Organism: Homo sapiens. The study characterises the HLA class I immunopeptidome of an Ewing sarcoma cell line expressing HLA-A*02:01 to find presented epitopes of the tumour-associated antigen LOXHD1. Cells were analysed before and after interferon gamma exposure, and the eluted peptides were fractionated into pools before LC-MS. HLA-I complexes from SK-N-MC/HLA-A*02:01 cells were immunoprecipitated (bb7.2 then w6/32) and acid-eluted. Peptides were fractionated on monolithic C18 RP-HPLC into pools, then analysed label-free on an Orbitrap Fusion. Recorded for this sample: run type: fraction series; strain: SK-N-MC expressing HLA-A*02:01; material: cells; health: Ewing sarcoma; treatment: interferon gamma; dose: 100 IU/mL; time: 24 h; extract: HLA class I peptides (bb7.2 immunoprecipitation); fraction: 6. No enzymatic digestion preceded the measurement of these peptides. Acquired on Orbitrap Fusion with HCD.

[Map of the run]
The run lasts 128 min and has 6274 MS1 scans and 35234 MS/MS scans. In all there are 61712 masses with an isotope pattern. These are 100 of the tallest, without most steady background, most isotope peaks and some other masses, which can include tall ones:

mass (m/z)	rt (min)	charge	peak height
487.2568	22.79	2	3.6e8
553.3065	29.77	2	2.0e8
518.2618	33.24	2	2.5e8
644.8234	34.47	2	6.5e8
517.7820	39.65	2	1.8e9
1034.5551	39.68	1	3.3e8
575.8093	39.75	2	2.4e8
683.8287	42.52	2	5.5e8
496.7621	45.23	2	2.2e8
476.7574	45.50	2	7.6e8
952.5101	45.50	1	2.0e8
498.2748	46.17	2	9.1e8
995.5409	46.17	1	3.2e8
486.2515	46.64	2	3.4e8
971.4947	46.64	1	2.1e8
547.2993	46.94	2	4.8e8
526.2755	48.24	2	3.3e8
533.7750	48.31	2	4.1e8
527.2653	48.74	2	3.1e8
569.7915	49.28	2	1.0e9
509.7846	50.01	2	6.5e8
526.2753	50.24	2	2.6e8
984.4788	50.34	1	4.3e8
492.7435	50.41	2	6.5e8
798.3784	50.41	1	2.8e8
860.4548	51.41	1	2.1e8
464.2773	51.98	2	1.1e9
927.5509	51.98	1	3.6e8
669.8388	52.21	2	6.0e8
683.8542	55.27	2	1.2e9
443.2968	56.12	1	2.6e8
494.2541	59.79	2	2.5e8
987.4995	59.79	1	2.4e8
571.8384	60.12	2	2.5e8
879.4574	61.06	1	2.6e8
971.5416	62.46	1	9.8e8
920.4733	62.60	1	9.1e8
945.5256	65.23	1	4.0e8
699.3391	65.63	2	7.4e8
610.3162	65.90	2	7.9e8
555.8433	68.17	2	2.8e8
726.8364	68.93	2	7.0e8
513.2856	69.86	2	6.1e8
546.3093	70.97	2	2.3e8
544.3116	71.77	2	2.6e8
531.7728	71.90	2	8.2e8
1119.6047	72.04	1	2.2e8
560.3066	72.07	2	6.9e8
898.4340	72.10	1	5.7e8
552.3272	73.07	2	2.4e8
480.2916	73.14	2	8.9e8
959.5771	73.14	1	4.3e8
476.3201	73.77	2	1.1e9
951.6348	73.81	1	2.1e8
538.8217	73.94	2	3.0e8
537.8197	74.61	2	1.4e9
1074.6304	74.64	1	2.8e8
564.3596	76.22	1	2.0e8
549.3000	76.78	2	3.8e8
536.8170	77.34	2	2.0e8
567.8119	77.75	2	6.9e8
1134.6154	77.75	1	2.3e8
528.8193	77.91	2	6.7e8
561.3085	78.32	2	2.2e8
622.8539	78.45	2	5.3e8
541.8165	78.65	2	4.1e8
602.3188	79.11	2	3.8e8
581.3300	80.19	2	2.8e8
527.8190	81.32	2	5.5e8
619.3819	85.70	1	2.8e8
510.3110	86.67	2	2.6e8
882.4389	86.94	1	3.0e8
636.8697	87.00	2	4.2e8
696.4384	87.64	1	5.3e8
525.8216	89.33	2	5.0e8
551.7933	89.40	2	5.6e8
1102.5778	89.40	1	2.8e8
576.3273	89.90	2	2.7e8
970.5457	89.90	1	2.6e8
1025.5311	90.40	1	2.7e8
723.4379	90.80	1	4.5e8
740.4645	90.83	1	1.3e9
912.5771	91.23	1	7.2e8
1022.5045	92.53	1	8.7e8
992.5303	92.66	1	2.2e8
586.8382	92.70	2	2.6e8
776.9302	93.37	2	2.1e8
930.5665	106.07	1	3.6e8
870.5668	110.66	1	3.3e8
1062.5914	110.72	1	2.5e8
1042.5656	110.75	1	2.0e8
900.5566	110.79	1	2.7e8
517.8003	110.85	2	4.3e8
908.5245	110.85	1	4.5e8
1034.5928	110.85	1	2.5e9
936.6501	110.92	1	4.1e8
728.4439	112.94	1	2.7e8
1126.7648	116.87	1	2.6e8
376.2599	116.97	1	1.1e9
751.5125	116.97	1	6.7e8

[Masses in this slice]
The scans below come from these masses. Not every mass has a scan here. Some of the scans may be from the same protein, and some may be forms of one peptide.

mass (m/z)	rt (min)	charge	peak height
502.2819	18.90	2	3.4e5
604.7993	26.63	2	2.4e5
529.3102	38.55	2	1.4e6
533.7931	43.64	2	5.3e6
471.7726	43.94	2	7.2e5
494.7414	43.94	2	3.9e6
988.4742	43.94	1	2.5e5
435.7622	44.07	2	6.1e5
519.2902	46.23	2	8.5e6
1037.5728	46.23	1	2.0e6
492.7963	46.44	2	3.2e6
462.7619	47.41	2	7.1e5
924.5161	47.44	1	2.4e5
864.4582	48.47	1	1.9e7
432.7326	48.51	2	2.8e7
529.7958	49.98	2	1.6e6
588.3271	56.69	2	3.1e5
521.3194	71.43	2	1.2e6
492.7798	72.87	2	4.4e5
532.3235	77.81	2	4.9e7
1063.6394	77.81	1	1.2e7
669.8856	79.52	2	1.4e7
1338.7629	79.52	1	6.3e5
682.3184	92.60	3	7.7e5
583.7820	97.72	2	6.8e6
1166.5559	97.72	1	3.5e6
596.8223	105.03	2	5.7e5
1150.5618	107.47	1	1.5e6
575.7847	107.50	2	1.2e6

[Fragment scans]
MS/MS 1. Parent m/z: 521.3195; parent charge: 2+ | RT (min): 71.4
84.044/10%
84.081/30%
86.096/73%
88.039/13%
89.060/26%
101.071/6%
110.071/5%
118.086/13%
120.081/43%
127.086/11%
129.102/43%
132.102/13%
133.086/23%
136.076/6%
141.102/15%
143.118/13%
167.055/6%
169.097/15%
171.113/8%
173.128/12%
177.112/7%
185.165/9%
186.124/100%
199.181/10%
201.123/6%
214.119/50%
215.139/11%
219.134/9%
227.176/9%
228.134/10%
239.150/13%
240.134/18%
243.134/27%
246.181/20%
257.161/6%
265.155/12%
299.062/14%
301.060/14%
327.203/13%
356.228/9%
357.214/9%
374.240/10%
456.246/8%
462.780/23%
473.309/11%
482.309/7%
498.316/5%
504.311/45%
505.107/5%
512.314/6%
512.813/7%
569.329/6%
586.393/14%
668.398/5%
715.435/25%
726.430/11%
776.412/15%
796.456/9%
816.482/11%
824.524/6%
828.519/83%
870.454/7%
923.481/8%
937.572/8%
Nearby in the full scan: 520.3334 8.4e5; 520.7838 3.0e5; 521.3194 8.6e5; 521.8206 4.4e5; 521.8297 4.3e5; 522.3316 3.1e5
Ranked matches:
* NVLEIVQKV (99%)
Source protein: Protein O-mannosyl-transferase TMTC4 (TMTC4, Q5T4D3)
Fragment ions: 186.124 is a2 | 828.519 is y7 | 86.096 is imm. L/I | 214.119 is b2 | 84.081 is imm. K-NH3 | 243.134 is internal-LE | 715.435 is y6 | 462.780 is b8²⁺ | 246.181 is y2 | 586.393 is y5 | 327.203 is b3 | 118.086 is y1 | 473.309 is y4 | 215.139 is internal-LE-CO | 84.044 is imm. E-H2O | 228.134 is internal-VQ | 374.240 is y3 | 357.214 is y3-NH3 | 356.228 is y3-H2O | 796.456 is b7 | 456.246 is b4 | 512.813 is precursor-H2O²⁺ M+1 | 257.161 is internal-QK | 512.314 is precursor-H2O²⁺ | 101.071 is imm. Q | 569.329 is b5 | 668.398 is b6

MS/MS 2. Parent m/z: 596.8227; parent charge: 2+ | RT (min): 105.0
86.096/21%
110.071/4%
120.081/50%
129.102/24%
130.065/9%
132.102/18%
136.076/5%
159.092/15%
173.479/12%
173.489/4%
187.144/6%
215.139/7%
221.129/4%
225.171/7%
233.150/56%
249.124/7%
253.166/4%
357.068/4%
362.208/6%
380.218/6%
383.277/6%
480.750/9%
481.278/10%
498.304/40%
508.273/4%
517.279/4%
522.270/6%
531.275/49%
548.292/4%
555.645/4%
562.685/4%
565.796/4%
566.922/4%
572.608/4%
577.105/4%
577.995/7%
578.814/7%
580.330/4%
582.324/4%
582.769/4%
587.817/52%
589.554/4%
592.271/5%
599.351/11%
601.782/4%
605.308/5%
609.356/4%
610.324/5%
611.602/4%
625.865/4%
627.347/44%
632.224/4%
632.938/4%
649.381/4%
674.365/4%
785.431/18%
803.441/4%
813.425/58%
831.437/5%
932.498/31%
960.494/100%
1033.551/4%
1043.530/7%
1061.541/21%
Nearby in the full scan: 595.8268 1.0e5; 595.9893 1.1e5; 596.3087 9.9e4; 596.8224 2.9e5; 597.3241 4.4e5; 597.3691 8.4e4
Ranked matches:
* RLLDEWFTL (99%)
Source protein: Extended synaptotagmin-2 (ESYT2, A0FGR8)
Fragment ions: 960.494 is b7 | 813.425 is b6 | 233.150 is y2 | 587.817 is precursor-H2O²⁺ | 120.081 is imm. F | 531.275 is b8²⁺ | 627.347 is b5 | 498.304 is b4 | 932.498 is a7 | 1061.541 is b8 | 86.096 is imm. L/I | 132.102 is y1 | 785.431 is a6 | 159.092 is imm. W | 599.351 is a5 | 481.278 is b4-NH3 | 480.750 is b7²⁺ | 1043.530 is b8-H2O | 215.139 is y2-H2O | 249.124 is internal-FT | 522.270 is b8-H2O²⁺ | 380.218 is y3 | 383.277 is b3 | 362.208 is y3-H2O | 610.324 is b5-NH3 | 221.129 is internal-FT-CO | 253.166 is b2-NH3 | 1033.551 is a8 | 548.292 is y4-H2O

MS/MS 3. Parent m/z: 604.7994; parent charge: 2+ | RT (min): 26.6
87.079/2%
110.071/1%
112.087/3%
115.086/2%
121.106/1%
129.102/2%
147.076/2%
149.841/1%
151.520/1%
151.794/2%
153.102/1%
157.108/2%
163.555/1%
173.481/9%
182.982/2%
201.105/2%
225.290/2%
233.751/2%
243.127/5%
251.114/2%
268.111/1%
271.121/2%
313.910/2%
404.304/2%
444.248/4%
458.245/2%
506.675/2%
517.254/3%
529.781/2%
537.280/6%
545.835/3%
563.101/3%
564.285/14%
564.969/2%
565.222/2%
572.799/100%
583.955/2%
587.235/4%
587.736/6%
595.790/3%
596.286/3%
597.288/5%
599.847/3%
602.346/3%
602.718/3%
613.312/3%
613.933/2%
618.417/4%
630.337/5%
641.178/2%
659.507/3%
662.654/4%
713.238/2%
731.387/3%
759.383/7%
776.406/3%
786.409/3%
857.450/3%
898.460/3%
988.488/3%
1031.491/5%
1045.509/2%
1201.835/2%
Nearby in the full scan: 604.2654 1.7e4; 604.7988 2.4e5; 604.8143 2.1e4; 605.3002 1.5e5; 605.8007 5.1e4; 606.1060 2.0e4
Ranked matches: no peptide assigned

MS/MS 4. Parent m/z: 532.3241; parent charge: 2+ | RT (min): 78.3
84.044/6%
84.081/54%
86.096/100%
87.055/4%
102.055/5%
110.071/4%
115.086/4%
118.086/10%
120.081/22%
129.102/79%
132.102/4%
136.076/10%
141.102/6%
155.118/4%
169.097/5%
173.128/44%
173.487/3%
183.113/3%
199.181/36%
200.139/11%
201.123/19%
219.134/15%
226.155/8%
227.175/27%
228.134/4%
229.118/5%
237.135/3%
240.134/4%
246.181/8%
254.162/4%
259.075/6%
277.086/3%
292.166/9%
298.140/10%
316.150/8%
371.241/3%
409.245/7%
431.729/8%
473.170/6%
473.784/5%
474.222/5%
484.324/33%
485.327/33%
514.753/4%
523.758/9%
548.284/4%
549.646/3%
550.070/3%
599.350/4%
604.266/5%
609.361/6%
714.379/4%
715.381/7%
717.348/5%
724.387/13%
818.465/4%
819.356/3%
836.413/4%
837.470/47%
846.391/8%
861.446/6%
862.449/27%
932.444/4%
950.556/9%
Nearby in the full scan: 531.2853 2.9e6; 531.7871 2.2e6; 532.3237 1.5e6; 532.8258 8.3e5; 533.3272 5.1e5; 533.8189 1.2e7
Ranked matches:
* ILIDSIYKV (99%)
Source protein: 1-phosphatidylinositol 4,5-bisphosphate phosphodiesterase eta-1 (PLCH1, Q4KWH8)
Fragment ions: 86.096 is imm. L/I | 84.081 is imm. K-NH3 | 837.470 is y7 | 199.181 is a2 | 227.175 is b2 | 724.387 is y6 | 298.140 is internal-IDS-H2O | 136.076 is imm. Y | 118.086 is y1 | 950.556 is y8 | 246.181 is y2 | 316.150 is internal-IDS | 409.245 is y3 | 609.361 is y5 | 473.784 is b8²⁺ | 818.465 is b7
Probably mixed in: SLFDDPRVL/2 at m/z 531.29, with 132.102 is y1 | 201.123 is b2 | 484.324 is y4 | 599.350 is y5 | 714.379 is y6 | 861.446 is y7

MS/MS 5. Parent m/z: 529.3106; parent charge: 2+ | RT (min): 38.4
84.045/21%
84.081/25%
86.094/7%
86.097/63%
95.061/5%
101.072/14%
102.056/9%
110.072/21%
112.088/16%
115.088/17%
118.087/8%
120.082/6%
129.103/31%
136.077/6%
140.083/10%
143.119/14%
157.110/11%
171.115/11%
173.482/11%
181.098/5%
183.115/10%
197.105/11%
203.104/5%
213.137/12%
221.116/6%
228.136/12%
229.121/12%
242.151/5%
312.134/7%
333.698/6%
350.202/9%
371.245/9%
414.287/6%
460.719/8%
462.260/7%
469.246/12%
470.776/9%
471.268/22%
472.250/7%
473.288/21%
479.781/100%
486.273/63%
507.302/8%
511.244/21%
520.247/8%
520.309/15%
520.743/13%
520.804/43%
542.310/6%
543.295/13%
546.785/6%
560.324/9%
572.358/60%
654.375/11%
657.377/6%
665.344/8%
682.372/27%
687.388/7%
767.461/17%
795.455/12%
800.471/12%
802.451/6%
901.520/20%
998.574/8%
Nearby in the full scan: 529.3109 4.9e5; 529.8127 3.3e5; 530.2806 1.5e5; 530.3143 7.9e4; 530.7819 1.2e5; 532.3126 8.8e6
Ranked matches:
* RTLDGRLQV (99%)
Source protein: Mothers against decapentaplegic homolog 4 (SMAD4, Q13485)
Fragment ions: 86.097 is imm. L/I | 486.273 is b4 | 572.358 is y5 | 520.804 is precursor-NH3²⁺ | 682.372 is b6-NH3 | 84.045 is imm. Q-NH3 | 901.520 is y8 | 112.088 is imm. R-NH3 | 520.309 is precursor-H2O²⁺ | 101.072 is imm. Q | 543.295 is b5 | 228.136 is y2-H2O | 800.471 is y7 | 795.455 is b7-NH3 | 229.121 is y2-NH3 | 469.246 is b4-NH3 | 470.776 is b8²⁺ | 350.202 is b6²⁺ | 371.245 is b3 | 118.087 is y1 | 687.388 is y6 | 462.260 is b8-NH3²⁺

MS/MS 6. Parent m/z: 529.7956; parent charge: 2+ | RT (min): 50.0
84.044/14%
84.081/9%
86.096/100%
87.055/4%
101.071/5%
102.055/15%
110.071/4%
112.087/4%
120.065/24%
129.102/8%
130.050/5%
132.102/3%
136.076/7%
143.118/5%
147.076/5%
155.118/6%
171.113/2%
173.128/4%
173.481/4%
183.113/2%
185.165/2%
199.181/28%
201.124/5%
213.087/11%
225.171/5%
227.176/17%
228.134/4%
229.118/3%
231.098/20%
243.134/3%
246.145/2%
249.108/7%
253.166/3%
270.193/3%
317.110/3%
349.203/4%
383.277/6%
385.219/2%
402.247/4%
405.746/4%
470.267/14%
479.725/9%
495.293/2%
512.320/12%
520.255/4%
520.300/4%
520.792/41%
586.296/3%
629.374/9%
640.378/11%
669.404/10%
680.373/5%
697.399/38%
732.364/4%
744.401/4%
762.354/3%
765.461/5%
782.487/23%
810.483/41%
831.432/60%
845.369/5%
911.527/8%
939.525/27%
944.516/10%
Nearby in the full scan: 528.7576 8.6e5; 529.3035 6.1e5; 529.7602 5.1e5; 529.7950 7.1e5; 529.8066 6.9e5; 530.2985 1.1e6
Ranked matches:
* RLLEQGLET (99%)
Source protein: Conserved oligomeric Golgi complex subunit 5 (COG5, Q9UP83)
Fragment ions: 86.096 is imm. L/I | 520.792 is precursor-H2O²⁺ | 810.483 is b7 | 697.399 is b6 | 199.181 is internal-LL-CO | 939.525 is b8 | 120.065 is y1 | 782.487 is a7 | 231.098 is y2-H2O | 227.176 is internal-LL | 102.055 is y1-H2O | 84.044 is imm. E-H2O | 470.267 is b8²⁺ | 512.320 is b4 | 640.378 is b5 | 669.404 is a6 | 911.527 is a8 | 249.108 is y2 | 383.277 is b3 | 143.118 is internal-GL-CO | 101.071 is imm. Q | 680.373 is b6-NH3 | 405.746 is b7²⁺ | 349.203 is b6²⁺ | 112.087 is imm. R-NH3 | 243.134 is internal-LE | 253.166 is b2-NH3 | 270.193 is b2 | 171.113 is internal-GL | 495.293 is b4-NH3

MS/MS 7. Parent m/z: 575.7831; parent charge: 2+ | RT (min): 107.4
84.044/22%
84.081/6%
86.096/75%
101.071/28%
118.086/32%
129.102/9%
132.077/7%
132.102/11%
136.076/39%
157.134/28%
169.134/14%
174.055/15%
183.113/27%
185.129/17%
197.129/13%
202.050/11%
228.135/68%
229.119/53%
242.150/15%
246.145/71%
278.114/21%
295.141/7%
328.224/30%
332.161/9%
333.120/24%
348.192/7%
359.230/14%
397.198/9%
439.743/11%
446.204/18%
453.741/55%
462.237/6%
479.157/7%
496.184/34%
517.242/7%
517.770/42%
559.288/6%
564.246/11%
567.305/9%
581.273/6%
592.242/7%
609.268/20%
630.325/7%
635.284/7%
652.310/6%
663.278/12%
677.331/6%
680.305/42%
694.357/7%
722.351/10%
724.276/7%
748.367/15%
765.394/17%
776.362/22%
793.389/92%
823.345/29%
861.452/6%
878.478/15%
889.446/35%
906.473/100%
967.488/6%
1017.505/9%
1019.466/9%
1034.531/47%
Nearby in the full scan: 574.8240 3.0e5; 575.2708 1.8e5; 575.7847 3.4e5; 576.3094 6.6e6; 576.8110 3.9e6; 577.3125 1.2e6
Ranked matches:
* YMDQWVPVI (85%)
Source protein: Growth arrest and DNA damage-inducible protein GADD45 alpha (GADD45A, P24522)
Fragment ions: 86.096 is imm. L/I | 136.076 is imm. Y | 328.224 is y3 | 823.345 is b6 | 101.071 is imm. Q | 84.044 is imm. Q-NH3 | 132.102 is y1 | 1019.466 is b8 | 724.276 is b5

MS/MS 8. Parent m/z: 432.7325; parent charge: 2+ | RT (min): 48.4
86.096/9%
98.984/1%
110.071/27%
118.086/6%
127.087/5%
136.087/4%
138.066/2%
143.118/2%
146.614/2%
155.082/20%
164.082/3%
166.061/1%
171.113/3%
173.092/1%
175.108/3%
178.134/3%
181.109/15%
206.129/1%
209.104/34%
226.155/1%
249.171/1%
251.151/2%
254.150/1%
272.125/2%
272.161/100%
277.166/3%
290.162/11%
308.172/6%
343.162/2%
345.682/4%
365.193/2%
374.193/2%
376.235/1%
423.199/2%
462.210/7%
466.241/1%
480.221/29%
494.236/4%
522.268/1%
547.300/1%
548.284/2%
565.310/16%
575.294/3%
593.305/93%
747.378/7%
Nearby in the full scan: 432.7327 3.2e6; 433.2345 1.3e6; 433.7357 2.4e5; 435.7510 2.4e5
Ranked matches:
* HAVGDIPGV (99%)
Source protein: Small ribosomal subunit protein uS12 (RPS23, P62266)
Fragment ions: 272.161 is y3 | 593.305 is b6 | 209.104 is b2 | 480.221 is b5 | 110.071 is imm. H | 155.082 is internal-PG | 565.310 is a6 | 181.109 is a2 | 290.162 is b3-H2O | 86.096 is imm. L/I | 747.378 is b8 | 462.210 is b5-H2O | 118.086 is y1 | 308.172 is b3 | 127.087 is internal-PG-CO | 345.682 is b7²⁺ | 575.294 is b6-H2O | 175.108 is y2 | 171.113 is internal-AV | 143.118 is internal-AV-CO | 365.193 is b4 | 343.162 is internal-AVGD | 272.125 is internal-VGD | 374.193 is b8²⁺ | 254.150 is y3-H2O

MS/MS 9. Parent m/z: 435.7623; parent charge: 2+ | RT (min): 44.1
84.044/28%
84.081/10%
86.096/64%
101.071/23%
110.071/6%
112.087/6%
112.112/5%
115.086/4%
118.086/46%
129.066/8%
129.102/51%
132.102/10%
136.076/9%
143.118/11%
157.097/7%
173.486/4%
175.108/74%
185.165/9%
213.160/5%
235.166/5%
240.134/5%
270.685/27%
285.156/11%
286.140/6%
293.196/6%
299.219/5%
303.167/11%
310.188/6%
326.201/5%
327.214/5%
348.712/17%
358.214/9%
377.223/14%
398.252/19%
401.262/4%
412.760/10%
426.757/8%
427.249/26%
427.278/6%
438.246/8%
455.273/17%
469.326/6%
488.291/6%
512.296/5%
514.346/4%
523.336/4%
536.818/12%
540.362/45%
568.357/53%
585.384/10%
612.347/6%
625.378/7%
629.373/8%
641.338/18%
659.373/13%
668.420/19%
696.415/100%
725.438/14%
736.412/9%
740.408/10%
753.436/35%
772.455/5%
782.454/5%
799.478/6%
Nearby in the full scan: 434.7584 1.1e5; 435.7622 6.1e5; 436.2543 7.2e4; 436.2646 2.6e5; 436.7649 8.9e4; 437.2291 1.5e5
Ranked matches:
* AGIRGIQGV (99%)
Source protein: Protein EFR3 homolog A (EFR3A, Q14156)
Fragment ions: 696.415 is b7 | 175.108 is y2 | 86.096 is imm. L/I | 568.357 is b6 | 118.086 is y1 | 540.362 is a6 | 753.436 is b8 | 84.044 is imm. Q-NH3 | 427.249 is precursor-NH3²⁺ | 101.071 is a2 | 668.420 is a7 | 398.252 is b4 | 455.273 is b5 | 348.712 is b7²⁺ | 725.438 is y7-NH3 | 377.223 is b8²⁺ | 285.156 is y3-H2O | 303.167 is y3 | 736.412 is b8-NH3 | 129.066 is b2 | 438.246 is b5-NH3 | 629.373 is y6 | 426.757 is precursor-H2O²⁺ | 157.097 is y2-H2O | 427.278 is a5 | 612.347 is y6-NH3 | 286.140 is y3-NH3 | 799.478 is y8 | 112.087 is imm. R-NH3 | 327.214 is internal-GIR | 782.454 is y8-NH3

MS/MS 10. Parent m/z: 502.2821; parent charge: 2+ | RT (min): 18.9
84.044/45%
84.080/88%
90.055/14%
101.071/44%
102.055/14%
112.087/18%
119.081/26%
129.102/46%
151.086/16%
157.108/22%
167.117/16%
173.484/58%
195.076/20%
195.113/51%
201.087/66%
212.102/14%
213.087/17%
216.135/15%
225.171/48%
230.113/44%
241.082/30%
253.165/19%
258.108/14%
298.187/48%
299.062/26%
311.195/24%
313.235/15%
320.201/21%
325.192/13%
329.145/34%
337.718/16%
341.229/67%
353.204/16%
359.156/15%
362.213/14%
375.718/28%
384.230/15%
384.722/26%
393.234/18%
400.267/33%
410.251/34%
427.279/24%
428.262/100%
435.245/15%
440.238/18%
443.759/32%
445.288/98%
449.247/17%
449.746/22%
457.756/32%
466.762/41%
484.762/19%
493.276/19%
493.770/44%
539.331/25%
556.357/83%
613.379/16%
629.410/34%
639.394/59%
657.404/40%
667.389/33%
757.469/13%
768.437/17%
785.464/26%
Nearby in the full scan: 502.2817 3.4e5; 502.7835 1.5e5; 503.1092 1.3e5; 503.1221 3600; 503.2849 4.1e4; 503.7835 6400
Ranked matches:
* RLASKTQEA (99%)
Source protein: Angiomotin-like protein 2 (AMOTL2, Q9Y2J4)
Fragment ions: 428.262 is b4 | 84.080 is imm. K-NH3 | 556.357 is b5 | 341.229 is b3 | 201.087 is y2-H2O | 639.394 is b6-H2O | 84.044 is imm. E-H2O | 493.770 is precursor-NH3²⁺ | 101.071 is imm. Q | 657.404 is b6 | 329.145 is y3-H2O | 629.410 is a6 | 410.251 is b4-H2O | 400.267 is a4 | 457.756 is b8²⁺ | 384.722 is b7-NH3²⁺ | 785.464 is b7 | 539.331 is b5-NH3 | 320.201 is b6-H2O²⁺ | 253.165 is b2-NH3 | 493.276 is precursor-H2O²⁺ | 112.087 is imm. R-NH3 | 393.234 is b7²⁺ | 449.247 is b8-NH3²⁺ | 768.437 is b7-NH3 | 384.230 is b7-H2O²⁺ | 313.235 is a3 | 359.156 is internal-TQE | 102.055 is imm. E | 90.055 is y1 | 757.469 is a7

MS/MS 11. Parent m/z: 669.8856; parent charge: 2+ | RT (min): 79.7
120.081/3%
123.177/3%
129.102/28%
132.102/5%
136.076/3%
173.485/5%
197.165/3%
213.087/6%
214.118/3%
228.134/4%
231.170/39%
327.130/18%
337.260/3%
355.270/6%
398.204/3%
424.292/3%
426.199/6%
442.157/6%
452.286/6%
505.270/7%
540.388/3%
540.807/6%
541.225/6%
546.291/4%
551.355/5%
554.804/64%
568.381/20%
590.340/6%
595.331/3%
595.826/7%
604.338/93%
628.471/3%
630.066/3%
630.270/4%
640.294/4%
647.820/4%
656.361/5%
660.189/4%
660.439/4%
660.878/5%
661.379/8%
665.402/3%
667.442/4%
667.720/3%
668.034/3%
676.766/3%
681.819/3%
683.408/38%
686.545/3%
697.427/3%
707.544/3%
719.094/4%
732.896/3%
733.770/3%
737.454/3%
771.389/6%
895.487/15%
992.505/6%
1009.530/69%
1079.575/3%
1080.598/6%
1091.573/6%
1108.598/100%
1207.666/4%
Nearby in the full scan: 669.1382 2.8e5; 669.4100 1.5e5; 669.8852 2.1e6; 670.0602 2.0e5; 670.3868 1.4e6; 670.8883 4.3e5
Ranked matches:
* KLLNVDPDNVVL (99%)
Source protein: Growth arrest and DNA damage-inducible protein GADD45 alpha (GADD45A, P24522)
Fragment ions: 1108.598 is b10 | 604.338 is b11²⁺ | 1009.530 is b9 | 554.804 is b10²⁺ | 231.170 is y2 | 683.408 is b6 | 568.381 is b5 | 327.130 is internal-PDN | 895.487 is b8 | 661.379 is precursor-H2O²⁺ M+1 | 505.270 is b9²⁺ | 595.826 is b11-NH3²⁺ | 992.505 is b9-NH3 | 355.270 is b3 | 1091.573 is b10-NH3 | 426.199 is internal-NVDP | 213.087 is internal-DP | 771.389 is y7 | 452.286 is b4-NH3 | 442.157 is internal-DPDN | 1080.598 is a10 | 551.355 is b5-NH3 | 660.878 is precursor-H2O²⁺ | 132.102 is y1 | 656.361 is y6 | 1207.666 is b11 | 228.134 is internal-LN | 546.291 is b10-NH3²⁺ | 214.118 is internal-NV | 595.331 is b11-H2O²⁺ | 1079.575 is y10-H2O | 540.388 is a5 | 665.402 is b6-H2O | 337.260 is b3-H2O

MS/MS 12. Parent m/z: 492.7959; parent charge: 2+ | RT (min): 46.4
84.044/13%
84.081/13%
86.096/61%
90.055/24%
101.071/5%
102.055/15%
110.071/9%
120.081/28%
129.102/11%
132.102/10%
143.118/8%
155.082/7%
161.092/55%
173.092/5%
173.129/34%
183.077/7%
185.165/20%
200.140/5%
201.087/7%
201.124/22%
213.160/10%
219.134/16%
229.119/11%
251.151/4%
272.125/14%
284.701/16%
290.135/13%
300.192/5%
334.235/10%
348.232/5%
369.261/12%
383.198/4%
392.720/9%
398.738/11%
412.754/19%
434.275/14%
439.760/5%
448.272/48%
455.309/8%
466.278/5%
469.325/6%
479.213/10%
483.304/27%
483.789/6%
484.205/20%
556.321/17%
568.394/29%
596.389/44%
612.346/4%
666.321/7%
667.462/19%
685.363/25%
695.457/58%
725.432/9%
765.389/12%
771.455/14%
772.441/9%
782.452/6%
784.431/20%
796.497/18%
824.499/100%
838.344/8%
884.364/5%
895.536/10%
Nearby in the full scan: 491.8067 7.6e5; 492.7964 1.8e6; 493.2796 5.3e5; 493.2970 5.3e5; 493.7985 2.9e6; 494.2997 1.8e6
Ranked matches:
* VIRNIVEAA (99%)
Source protein: Putative ribosomal protein eS26-like (RPS26P11, Q5JNZ5) (or a close relative)
Fragment ions: 824.499 is b7 | 86.096 is imm. L/I | 695.457 is b6 | 161.092 is y2 | 448.272 is b8²⁺ | 596.389 is b5 | 568.394 is a5 | 483.304 is b4 | 90.055 is y1 | 201.124 is internal-VE-CO | 185.165 is a2 | 667.462 is a6 | 412.754 is b7²⁺ | 102.055 is imm. E | 272.125 is y3-H2O | 290.135 is y3 | 84.044 is imm. E-H2O | 369.261 is b3 | 229.119 is internal-VE | 895.536 is b8 | 213.160 is b2 | 455.309 is a4 | 183.077 is internal-EA-H2O | 201.087 is internal-EA | 483.789 is precursor-H2O²⁺ | 173.092 is internal-EA-CO | 466.278 is b4-NH3 | 439.760 is b8-NH3²⁺ | 348.232 is b6²⁺

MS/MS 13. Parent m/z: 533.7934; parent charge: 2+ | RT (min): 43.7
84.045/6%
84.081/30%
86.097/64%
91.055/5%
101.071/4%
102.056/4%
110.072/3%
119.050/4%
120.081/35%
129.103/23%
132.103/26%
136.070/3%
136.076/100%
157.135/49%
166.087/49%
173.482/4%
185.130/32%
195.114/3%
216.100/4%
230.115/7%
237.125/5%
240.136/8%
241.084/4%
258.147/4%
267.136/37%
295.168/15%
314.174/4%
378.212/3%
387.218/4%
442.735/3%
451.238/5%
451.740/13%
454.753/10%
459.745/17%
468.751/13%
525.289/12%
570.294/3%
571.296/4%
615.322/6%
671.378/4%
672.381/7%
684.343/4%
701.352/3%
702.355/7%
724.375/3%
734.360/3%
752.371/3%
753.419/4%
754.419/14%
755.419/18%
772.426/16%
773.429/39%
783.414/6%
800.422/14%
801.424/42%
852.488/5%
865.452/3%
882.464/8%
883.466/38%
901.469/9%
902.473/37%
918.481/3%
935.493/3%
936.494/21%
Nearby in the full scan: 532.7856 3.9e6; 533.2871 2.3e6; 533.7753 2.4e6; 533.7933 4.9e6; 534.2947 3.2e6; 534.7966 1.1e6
Ranked matches:
* ALEKTQTYL (99%)
Source protein: BBSome complex assembly protein BBS10 (BBS10, Q8TAM1)
Fragment ions: 136.076 is imm. Y | 86.097 is imm. L/I | 157.135 is a2 | 185.130 is b2 | 84.081 is imm. K-NH3 | 132.103 is y1 | 772.426 is b7 | 295.168 is y2 | 754.419 is b7-H2O | 525.289 is precursor-NH3²⁺ | 882.464 is y7 | 84.045 is imm. E-H2O | 671.378 is b6 | 102.056 is imm. E | 101.071 is imm. Q | 314.174 is b3 | 753.419 is y6 | 935.493 is b8

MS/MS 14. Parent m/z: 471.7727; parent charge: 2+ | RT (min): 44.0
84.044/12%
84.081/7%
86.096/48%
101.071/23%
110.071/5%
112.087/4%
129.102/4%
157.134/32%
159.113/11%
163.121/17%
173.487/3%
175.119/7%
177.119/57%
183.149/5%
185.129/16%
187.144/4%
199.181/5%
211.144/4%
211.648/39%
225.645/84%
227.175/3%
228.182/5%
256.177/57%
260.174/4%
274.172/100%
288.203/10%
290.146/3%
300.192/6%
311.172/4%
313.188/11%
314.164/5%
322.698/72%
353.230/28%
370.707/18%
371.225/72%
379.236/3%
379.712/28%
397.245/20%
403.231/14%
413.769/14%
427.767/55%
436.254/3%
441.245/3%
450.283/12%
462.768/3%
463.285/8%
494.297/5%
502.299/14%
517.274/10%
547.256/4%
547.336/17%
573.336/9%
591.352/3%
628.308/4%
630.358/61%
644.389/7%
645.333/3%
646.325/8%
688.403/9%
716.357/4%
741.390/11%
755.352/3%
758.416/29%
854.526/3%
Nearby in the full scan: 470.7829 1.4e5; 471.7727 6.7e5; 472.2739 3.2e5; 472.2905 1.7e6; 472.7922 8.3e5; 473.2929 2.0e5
Ranked matches:
* ALQGAVDRI (99%)
Source protein: Conserved oligomeric Golgi complex subunit 5 (COG5, Q9UP83)
Fragment ions: 630.358 is y6 | 86.096 is imm. L/I | 157.134 is a2 | 758.416 is y7 | 379.712 is y7²⁺ | 101.071 is imm. Q | 370.707 is y7-H2O²⁺ | 185.129 is b2 | 403.231 is y3 | 502.299 is y4 | 84.044 is imm. Q-NH3 | 313.188 is b3 | 741.390 is y7-NH3 | 288.203 is y2 | 573.336 is y5 | 112.087 is imm. R-NH3 | 462.768 is precursor-H2O²⁺ | 436.254 is y8²⁺ | 441.245 is b5
Probably mixed in: RVPPPPPIA/2 at m/z 472.29, with 256.177 is b2 | 300.192 is y3 | 353.230 is b3 | 397.245 is y4 | 450.283 is b4 | 494.297 is y5 | 547.336 is b5 | 591.352 is y6 | 644.389 is b6 | 688.403 is y7 | 854.526 is b8

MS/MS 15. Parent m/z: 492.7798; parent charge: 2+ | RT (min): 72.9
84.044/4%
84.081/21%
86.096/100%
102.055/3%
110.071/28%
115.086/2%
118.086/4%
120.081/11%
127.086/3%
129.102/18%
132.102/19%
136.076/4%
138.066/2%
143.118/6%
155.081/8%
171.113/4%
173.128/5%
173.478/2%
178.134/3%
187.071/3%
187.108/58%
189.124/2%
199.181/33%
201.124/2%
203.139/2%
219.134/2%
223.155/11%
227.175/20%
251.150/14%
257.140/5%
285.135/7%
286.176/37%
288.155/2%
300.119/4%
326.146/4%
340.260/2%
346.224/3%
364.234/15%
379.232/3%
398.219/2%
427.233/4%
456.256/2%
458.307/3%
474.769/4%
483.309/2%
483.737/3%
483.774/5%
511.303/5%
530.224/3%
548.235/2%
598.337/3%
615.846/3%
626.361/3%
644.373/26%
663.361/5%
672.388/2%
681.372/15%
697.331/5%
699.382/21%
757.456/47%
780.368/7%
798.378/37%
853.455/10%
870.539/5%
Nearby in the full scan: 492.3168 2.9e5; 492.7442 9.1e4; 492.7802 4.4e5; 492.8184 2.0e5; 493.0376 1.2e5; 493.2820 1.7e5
Ranked matches:
* LLHFSTPGL (99%)
Source protein: Nucleolar protein 9 (NOP9, Q86U38)
Fragment ions: 86.096 is imm. L/I | 286.176 is y3 | 199.181 is a2 | 110.071 is imm. H | 699.382 is b6 | 227.175 is b2 | 132.102 is y1 | 364.234 is b3 | 681.372 is b6-H2O | 251.150 is internal-LH | 120.081 is imm. F | 223.155 is internal-LH-CO | 853.455 is b8 | 155.081 is internal-PG | 285.135 is internal-HF | 511.303 is b4 | 483.774 is precursor-H2O²⁺ | 257.140 is internal-HF-CO | 427.233 is b8²⁺ | 171.113 is y2-H2O | 346.224 is b3-H2O | 127.086 is internal-PG-CO | 598.337 is b5 | 189.124 is y2 | 483.309 is a4 | 398.219 is internal-LHF
Probably mixed in: LLLGERVAL/2 at m/z 492.32, with 203.139 is y2 | 340.260 is b3 | 458.307 is y4 | 644.373 is y6 | 757.456 is y7 | 870.539 is y8

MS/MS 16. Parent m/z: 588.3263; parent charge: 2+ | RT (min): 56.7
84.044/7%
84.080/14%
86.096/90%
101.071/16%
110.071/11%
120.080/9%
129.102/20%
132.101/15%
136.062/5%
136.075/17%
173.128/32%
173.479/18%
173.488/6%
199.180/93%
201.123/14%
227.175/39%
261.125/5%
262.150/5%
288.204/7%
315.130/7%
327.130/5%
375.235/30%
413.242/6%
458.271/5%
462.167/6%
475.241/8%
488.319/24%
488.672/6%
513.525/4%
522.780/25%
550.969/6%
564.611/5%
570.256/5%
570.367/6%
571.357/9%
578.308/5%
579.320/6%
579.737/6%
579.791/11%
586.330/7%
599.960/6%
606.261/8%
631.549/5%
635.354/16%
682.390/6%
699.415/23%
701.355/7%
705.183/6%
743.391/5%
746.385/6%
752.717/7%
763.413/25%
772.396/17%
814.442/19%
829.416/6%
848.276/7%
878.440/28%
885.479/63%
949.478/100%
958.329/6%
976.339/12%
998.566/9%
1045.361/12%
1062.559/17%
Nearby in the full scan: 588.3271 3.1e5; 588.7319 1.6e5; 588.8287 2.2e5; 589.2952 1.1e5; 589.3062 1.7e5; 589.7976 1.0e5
Ranked matches:
* LLADQM[+15.9949]ISRI (99%)
Source protein: Casein kinase I isoform delta (CSNK1D, P48730) (or a close relative)
Fragment ions: 949.478 is y8 | 199.180 is a2 | 86.096 is imm. L/I | 885.479 is y8-CH4SO | 227.175 is b2 | 173.128 is internal-IS-CO | 375.235 is y3 | 878.440 is y7 | 522.780 is b9²⁺ | 763.413 is y6 | 488.319 is y4 | 699.415 is y6-CH4SO | 814.442 is y7-CH4SO | 1062.559 is y9 | 101.071 is imm. Q | 635.354 is y5 | 132.101 is y1 | 201.123 is internal-IS | 571.357 is y5-CH4SO | 998.566 is y9-CH4SO | 475.241 is y8²⁺ | 288.204 is y2 | 315.130 is internal-ADQ | 84.044 is imm. Q-NH3 | 579.320 is precursor-H2O²⁺ | 413.242 is b4 | 462.167 is internal-ADQM[+15.9949] | 746.385 is y6-NH3 | 261.125 is internal-M[+15.9949]I

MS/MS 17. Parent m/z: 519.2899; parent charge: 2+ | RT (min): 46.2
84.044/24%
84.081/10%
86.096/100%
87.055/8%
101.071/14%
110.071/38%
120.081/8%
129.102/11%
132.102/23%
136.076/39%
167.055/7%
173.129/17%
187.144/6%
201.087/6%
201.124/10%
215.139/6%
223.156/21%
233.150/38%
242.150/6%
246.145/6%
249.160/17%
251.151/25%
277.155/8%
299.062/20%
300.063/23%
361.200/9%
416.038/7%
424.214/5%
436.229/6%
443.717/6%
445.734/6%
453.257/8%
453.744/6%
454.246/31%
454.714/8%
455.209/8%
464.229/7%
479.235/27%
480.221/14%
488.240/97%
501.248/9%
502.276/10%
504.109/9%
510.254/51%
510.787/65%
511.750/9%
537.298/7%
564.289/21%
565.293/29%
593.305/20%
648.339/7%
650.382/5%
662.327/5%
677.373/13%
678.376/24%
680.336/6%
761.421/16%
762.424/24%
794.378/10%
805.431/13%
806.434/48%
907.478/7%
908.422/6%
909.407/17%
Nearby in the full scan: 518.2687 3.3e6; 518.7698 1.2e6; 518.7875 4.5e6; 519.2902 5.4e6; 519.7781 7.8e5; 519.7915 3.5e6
Ranked matches:
* HLQGQLQTL (99%)
Source protein: Nucleolar protein 9 (NOP9, Q86U38)
Fragment ions: 86.096 is imm. L/I | 233.150 is y2 | 110.071 is imm. H | 251.151 is b2 | 84.044 is imm. Q-NH3 | 132.102 is y1 | 564.289 is b5 | 223.156 is a2 | 101.071 is imm. Q | 805.431 is b7 | 677.373 is b6 | 361.200 is b3-H2O | 215.139 is y2-H2O | 436.229 is b4 | 453.744 is b8²⁺

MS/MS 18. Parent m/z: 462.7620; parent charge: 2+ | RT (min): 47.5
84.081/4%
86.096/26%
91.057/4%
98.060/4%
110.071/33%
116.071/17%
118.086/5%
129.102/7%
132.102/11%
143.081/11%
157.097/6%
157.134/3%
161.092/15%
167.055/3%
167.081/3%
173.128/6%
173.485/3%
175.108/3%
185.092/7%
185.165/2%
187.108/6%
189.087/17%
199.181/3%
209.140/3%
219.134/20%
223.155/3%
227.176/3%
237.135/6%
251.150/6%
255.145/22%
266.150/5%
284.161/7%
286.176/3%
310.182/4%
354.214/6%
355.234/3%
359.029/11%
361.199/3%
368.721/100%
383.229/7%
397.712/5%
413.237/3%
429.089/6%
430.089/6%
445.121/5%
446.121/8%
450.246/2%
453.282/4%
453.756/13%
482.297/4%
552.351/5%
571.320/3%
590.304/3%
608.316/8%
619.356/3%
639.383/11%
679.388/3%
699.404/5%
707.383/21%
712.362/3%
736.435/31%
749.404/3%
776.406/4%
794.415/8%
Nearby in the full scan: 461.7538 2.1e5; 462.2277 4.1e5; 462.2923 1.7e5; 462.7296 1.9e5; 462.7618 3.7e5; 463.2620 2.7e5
Ranked matches:
* STPSVVVHV (99%)
Source protein: Calcipressin-3 (RCAN3, Q9UKA8) (or a close relative)
Fragment ions: 368.721 is y7²⁺ | 110.071 is imm. H | 736.435 is y7 | 255.145 is y2 | 189.087 is b2 | 161.092 is a2 | 453.756 is precursor-H2O²⁺ | 639.383 is y6 | 284.161 is internal-PSV | 383.229 is internal-PSVV | 185.092 is internal-PS | 237.135 is y2-H2O | 354.214 is y3 | 187.108 is internal-SV | 157.097 is internal-PS-CO | 266.150 is internal-PSV-H2O | 552.351 is y5 | 118.086 is y1 | 453.282 is y4 | 482.297 is internal-PSVVV | 619.356 is internal-PSVVVH | 167.081 is internal-PS-H2O | 286.176 is internal-SVV

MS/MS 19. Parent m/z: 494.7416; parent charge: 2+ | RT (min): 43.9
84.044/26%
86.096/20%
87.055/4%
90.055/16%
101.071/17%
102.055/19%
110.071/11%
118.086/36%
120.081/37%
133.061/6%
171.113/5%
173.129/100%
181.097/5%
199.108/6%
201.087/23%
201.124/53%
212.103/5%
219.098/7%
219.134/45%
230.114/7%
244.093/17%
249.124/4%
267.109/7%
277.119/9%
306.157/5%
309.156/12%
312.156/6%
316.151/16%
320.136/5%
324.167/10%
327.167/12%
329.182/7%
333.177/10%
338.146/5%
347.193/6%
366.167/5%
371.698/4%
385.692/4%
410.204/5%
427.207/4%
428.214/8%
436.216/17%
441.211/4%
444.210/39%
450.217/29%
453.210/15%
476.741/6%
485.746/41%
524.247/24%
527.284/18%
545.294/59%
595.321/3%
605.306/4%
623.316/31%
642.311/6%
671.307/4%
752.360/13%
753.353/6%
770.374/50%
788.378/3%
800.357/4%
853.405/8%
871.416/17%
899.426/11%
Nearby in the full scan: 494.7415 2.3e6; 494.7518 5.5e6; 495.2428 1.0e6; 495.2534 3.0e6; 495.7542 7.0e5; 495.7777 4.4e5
Ranked matches:
* SVHEAVFEA (99%)
Source protein: Calcipressin-3 (RCAN3, Q9UKA8)
Fragment ions: 120.081 is imm. F | 623.316 is b6 | 450.217 is b8²⁺ | 84.044 is imm. E-H2O | 524.247 is b5 | 201.087 is y2-H2O | 102.055 is imm. E | 90.055 is y1 | 453.210 is b4 | 899.426 is b8 | 110.071 is imm. H | 324.167 is b3 | 219.098 is y2 | 366.167 is y3 | 338.146 is internal-HEA | 306.157 is b3-H2O | 320.136 is internal-HEA-H2O | 385.692 is b7²⁺ | 605.306 is b6-H2O | 441.211 is b8-H2O²⁺ | 595.321 is a6

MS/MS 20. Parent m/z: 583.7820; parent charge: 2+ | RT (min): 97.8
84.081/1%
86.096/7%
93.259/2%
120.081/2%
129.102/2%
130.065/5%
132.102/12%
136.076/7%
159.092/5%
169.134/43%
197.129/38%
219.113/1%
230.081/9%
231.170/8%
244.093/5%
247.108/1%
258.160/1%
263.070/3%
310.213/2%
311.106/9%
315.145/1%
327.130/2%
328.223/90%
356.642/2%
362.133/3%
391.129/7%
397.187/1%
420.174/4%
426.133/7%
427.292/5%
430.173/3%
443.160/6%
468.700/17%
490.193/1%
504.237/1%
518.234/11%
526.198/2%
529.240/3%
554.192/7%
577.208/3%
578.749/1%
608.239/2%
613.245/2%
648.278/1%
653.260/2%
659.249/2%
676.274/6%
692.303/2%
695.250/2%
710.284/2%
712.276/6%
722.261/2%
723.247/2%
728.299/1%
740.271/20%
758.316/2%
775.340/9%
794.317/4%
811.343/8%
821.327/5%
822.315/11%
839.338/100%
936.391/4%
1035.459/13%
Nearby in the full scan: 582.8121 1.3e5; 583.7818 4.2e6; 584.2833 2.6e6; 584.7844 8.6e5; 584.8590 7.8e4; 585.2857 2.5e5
Relative to scan 7, the neutral mass is about 16.00 Da heavier. Shared peaks include that scan's y1 and y3. Shifted by that mass: scan 7's b5 to 740.271, b6 to 839.338, b8 to 1035.459.
Ranked matches:
* YM[+15.9949]DQWVPVI (99%)
Source protein: Growth arrest and DNA damage-inducible protein GADD45 alpha (GADD45A, P24522)
Fragment ions: 839.338 is b6 | 328.223 is y3 | 169.134 is internal-VP-CO | 197.129 is internal-VP | 740.271 is b5 | 1035.459 is b8 | 132.102 is y1 | 822.315 is b6-NH3 | 775.340 is b6-CH4SO | 311.106 is b2 | 811.343 is a6 | 231.170 is y2 | 554.192 is b4 | 136.076 is imm. Y | 86.096 is imm. L/I | 426.133 is b3 | 391.129 is internal-M[+15.9949]DQ | 676.274 is b5-CH4SO | 712.276 is a5 | 821.327 is b6-H2O | 159.092 is imm. W | 427.292 is y4 | 244.093 is internal-DQ | 936.391 is b7 | 577.208 is internal-M[+15.9949]DQW | 263.070 is internal-M[+15.9949]D | 430.173 is internal-DQW | 529.240 is internal-DQWV | 362.133 is b3-CH4SO | 723.247 is b5-NH3 | 722.261 is b5-H2O | 526.198 is a4 | 310.213 is y3-H2O | 315.145 is internal-QW | 247.108 is b2-CH4SO | 490.193 is b4-CH4SO

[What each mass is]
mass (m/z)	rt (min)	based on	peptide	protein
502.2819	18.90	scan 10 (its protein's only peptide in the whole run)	RLASKTQEA	AMOTL2 (rests on one peptide)
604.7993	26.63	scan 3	unlabelled	-
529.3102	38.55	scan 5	RTLDGRLQV	SMAD4
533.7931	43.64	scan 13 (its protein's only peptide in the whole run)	ALEKTQTYL	BBS10 (rests on one peptide)
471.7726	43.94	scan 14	ALQGAVDRI	COG5
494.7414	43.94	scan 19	SVHEAVFEA	RCAN3
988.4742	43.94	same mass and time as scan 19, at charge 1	SVHEAVFEA	RCAN3
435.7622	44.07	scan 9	AGIRGIQGV	EFR3A
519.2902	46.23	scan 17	HLQGQLQTL	NOP9
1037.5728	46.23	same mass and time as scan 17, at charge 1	HLQGQLQTL	NOP9
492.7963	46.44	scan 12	VIRNIVEAA	RPS26P11 (or a close relative)
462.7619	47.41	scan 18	STPSVVVHV	RCAN3 (or a close relative)
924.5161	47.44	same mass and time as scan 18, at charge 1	STPSVVVHV	RCAN3 (or a close relative)
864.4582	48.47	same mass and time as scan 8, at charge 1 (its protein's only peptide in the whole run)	HAVGDIPGV	RPS23 (rests on one peptide)
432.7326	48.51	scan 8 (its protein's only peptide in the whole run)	HAVGDIPGV	RPS23 (rests on one peptide)
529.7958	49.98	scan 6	RLLEQGLET	COG5
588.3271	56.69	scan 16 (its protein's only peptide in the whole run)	LLADQM[+15.9949]ISRI	CSNK1D (or a close relative) (rests on one peptide)
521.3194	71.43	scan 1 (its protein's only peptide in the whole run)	NVLEIVQKV	TMTC4 (rests on one peptide)
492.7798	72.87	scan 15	LLHFSTPGL	NOP9
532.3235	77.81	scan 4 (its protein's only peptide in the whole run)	ILIDSIYKV	PLCH1 (rests on one peptide)
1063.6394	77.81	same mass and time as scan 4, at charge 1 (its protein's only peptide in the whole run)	ILIDSIYKV	PLCH1 (rests on one peptide)
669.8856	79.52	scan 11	KLLNVDPDNVVL	GADD45A
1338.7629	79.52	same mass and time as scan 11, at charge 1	KLLNVDPDNVVL	GADD45A
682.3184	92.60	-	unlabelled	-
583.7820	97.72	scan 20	YM[+15.9949]DQWVPVI	GADD45A
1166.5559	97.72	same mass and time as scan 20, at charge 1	YM[+15.9949]DQWVPVI	GADD45A
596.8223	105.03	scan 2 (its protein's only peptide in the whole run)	RLLDEWFTL	ESYT2 (rests on one peptide)
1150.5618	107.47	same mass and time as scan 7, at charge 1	YMDQWVPVI	GADD45A
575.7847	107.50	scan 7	YMDQWVPVI	GADD45A

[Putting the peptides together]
- Scans 6 and 14: 2 peptides of Conserved oligomeric Golgi complex subunit 5 (COG5, Q9UP83). These scans cover residues 140-148 and 245-253 of its 860 residues.
- Scans 7, 11 and 20: 2 peptides of Growth arrest and DNA damage-inducible protein GADD45 alpha (GADD45A, P24522). These scans cover residues 45-56 and 152-160 of its 165 residues.
- Scans 15 and 17: 2 peptides of Nucleolar protein 9 (NOP9, Q86U38). These scans cover residues 351-359 and 493-501 of its 636 residues.
- Scans 18 and 19: 2 peptides of Calcipressin-3 (RCAN3, Q9UKA8). These scans cover residues 53-61 and 192-200 of its 241 residues. 1 of the peptides could also come from a close relative.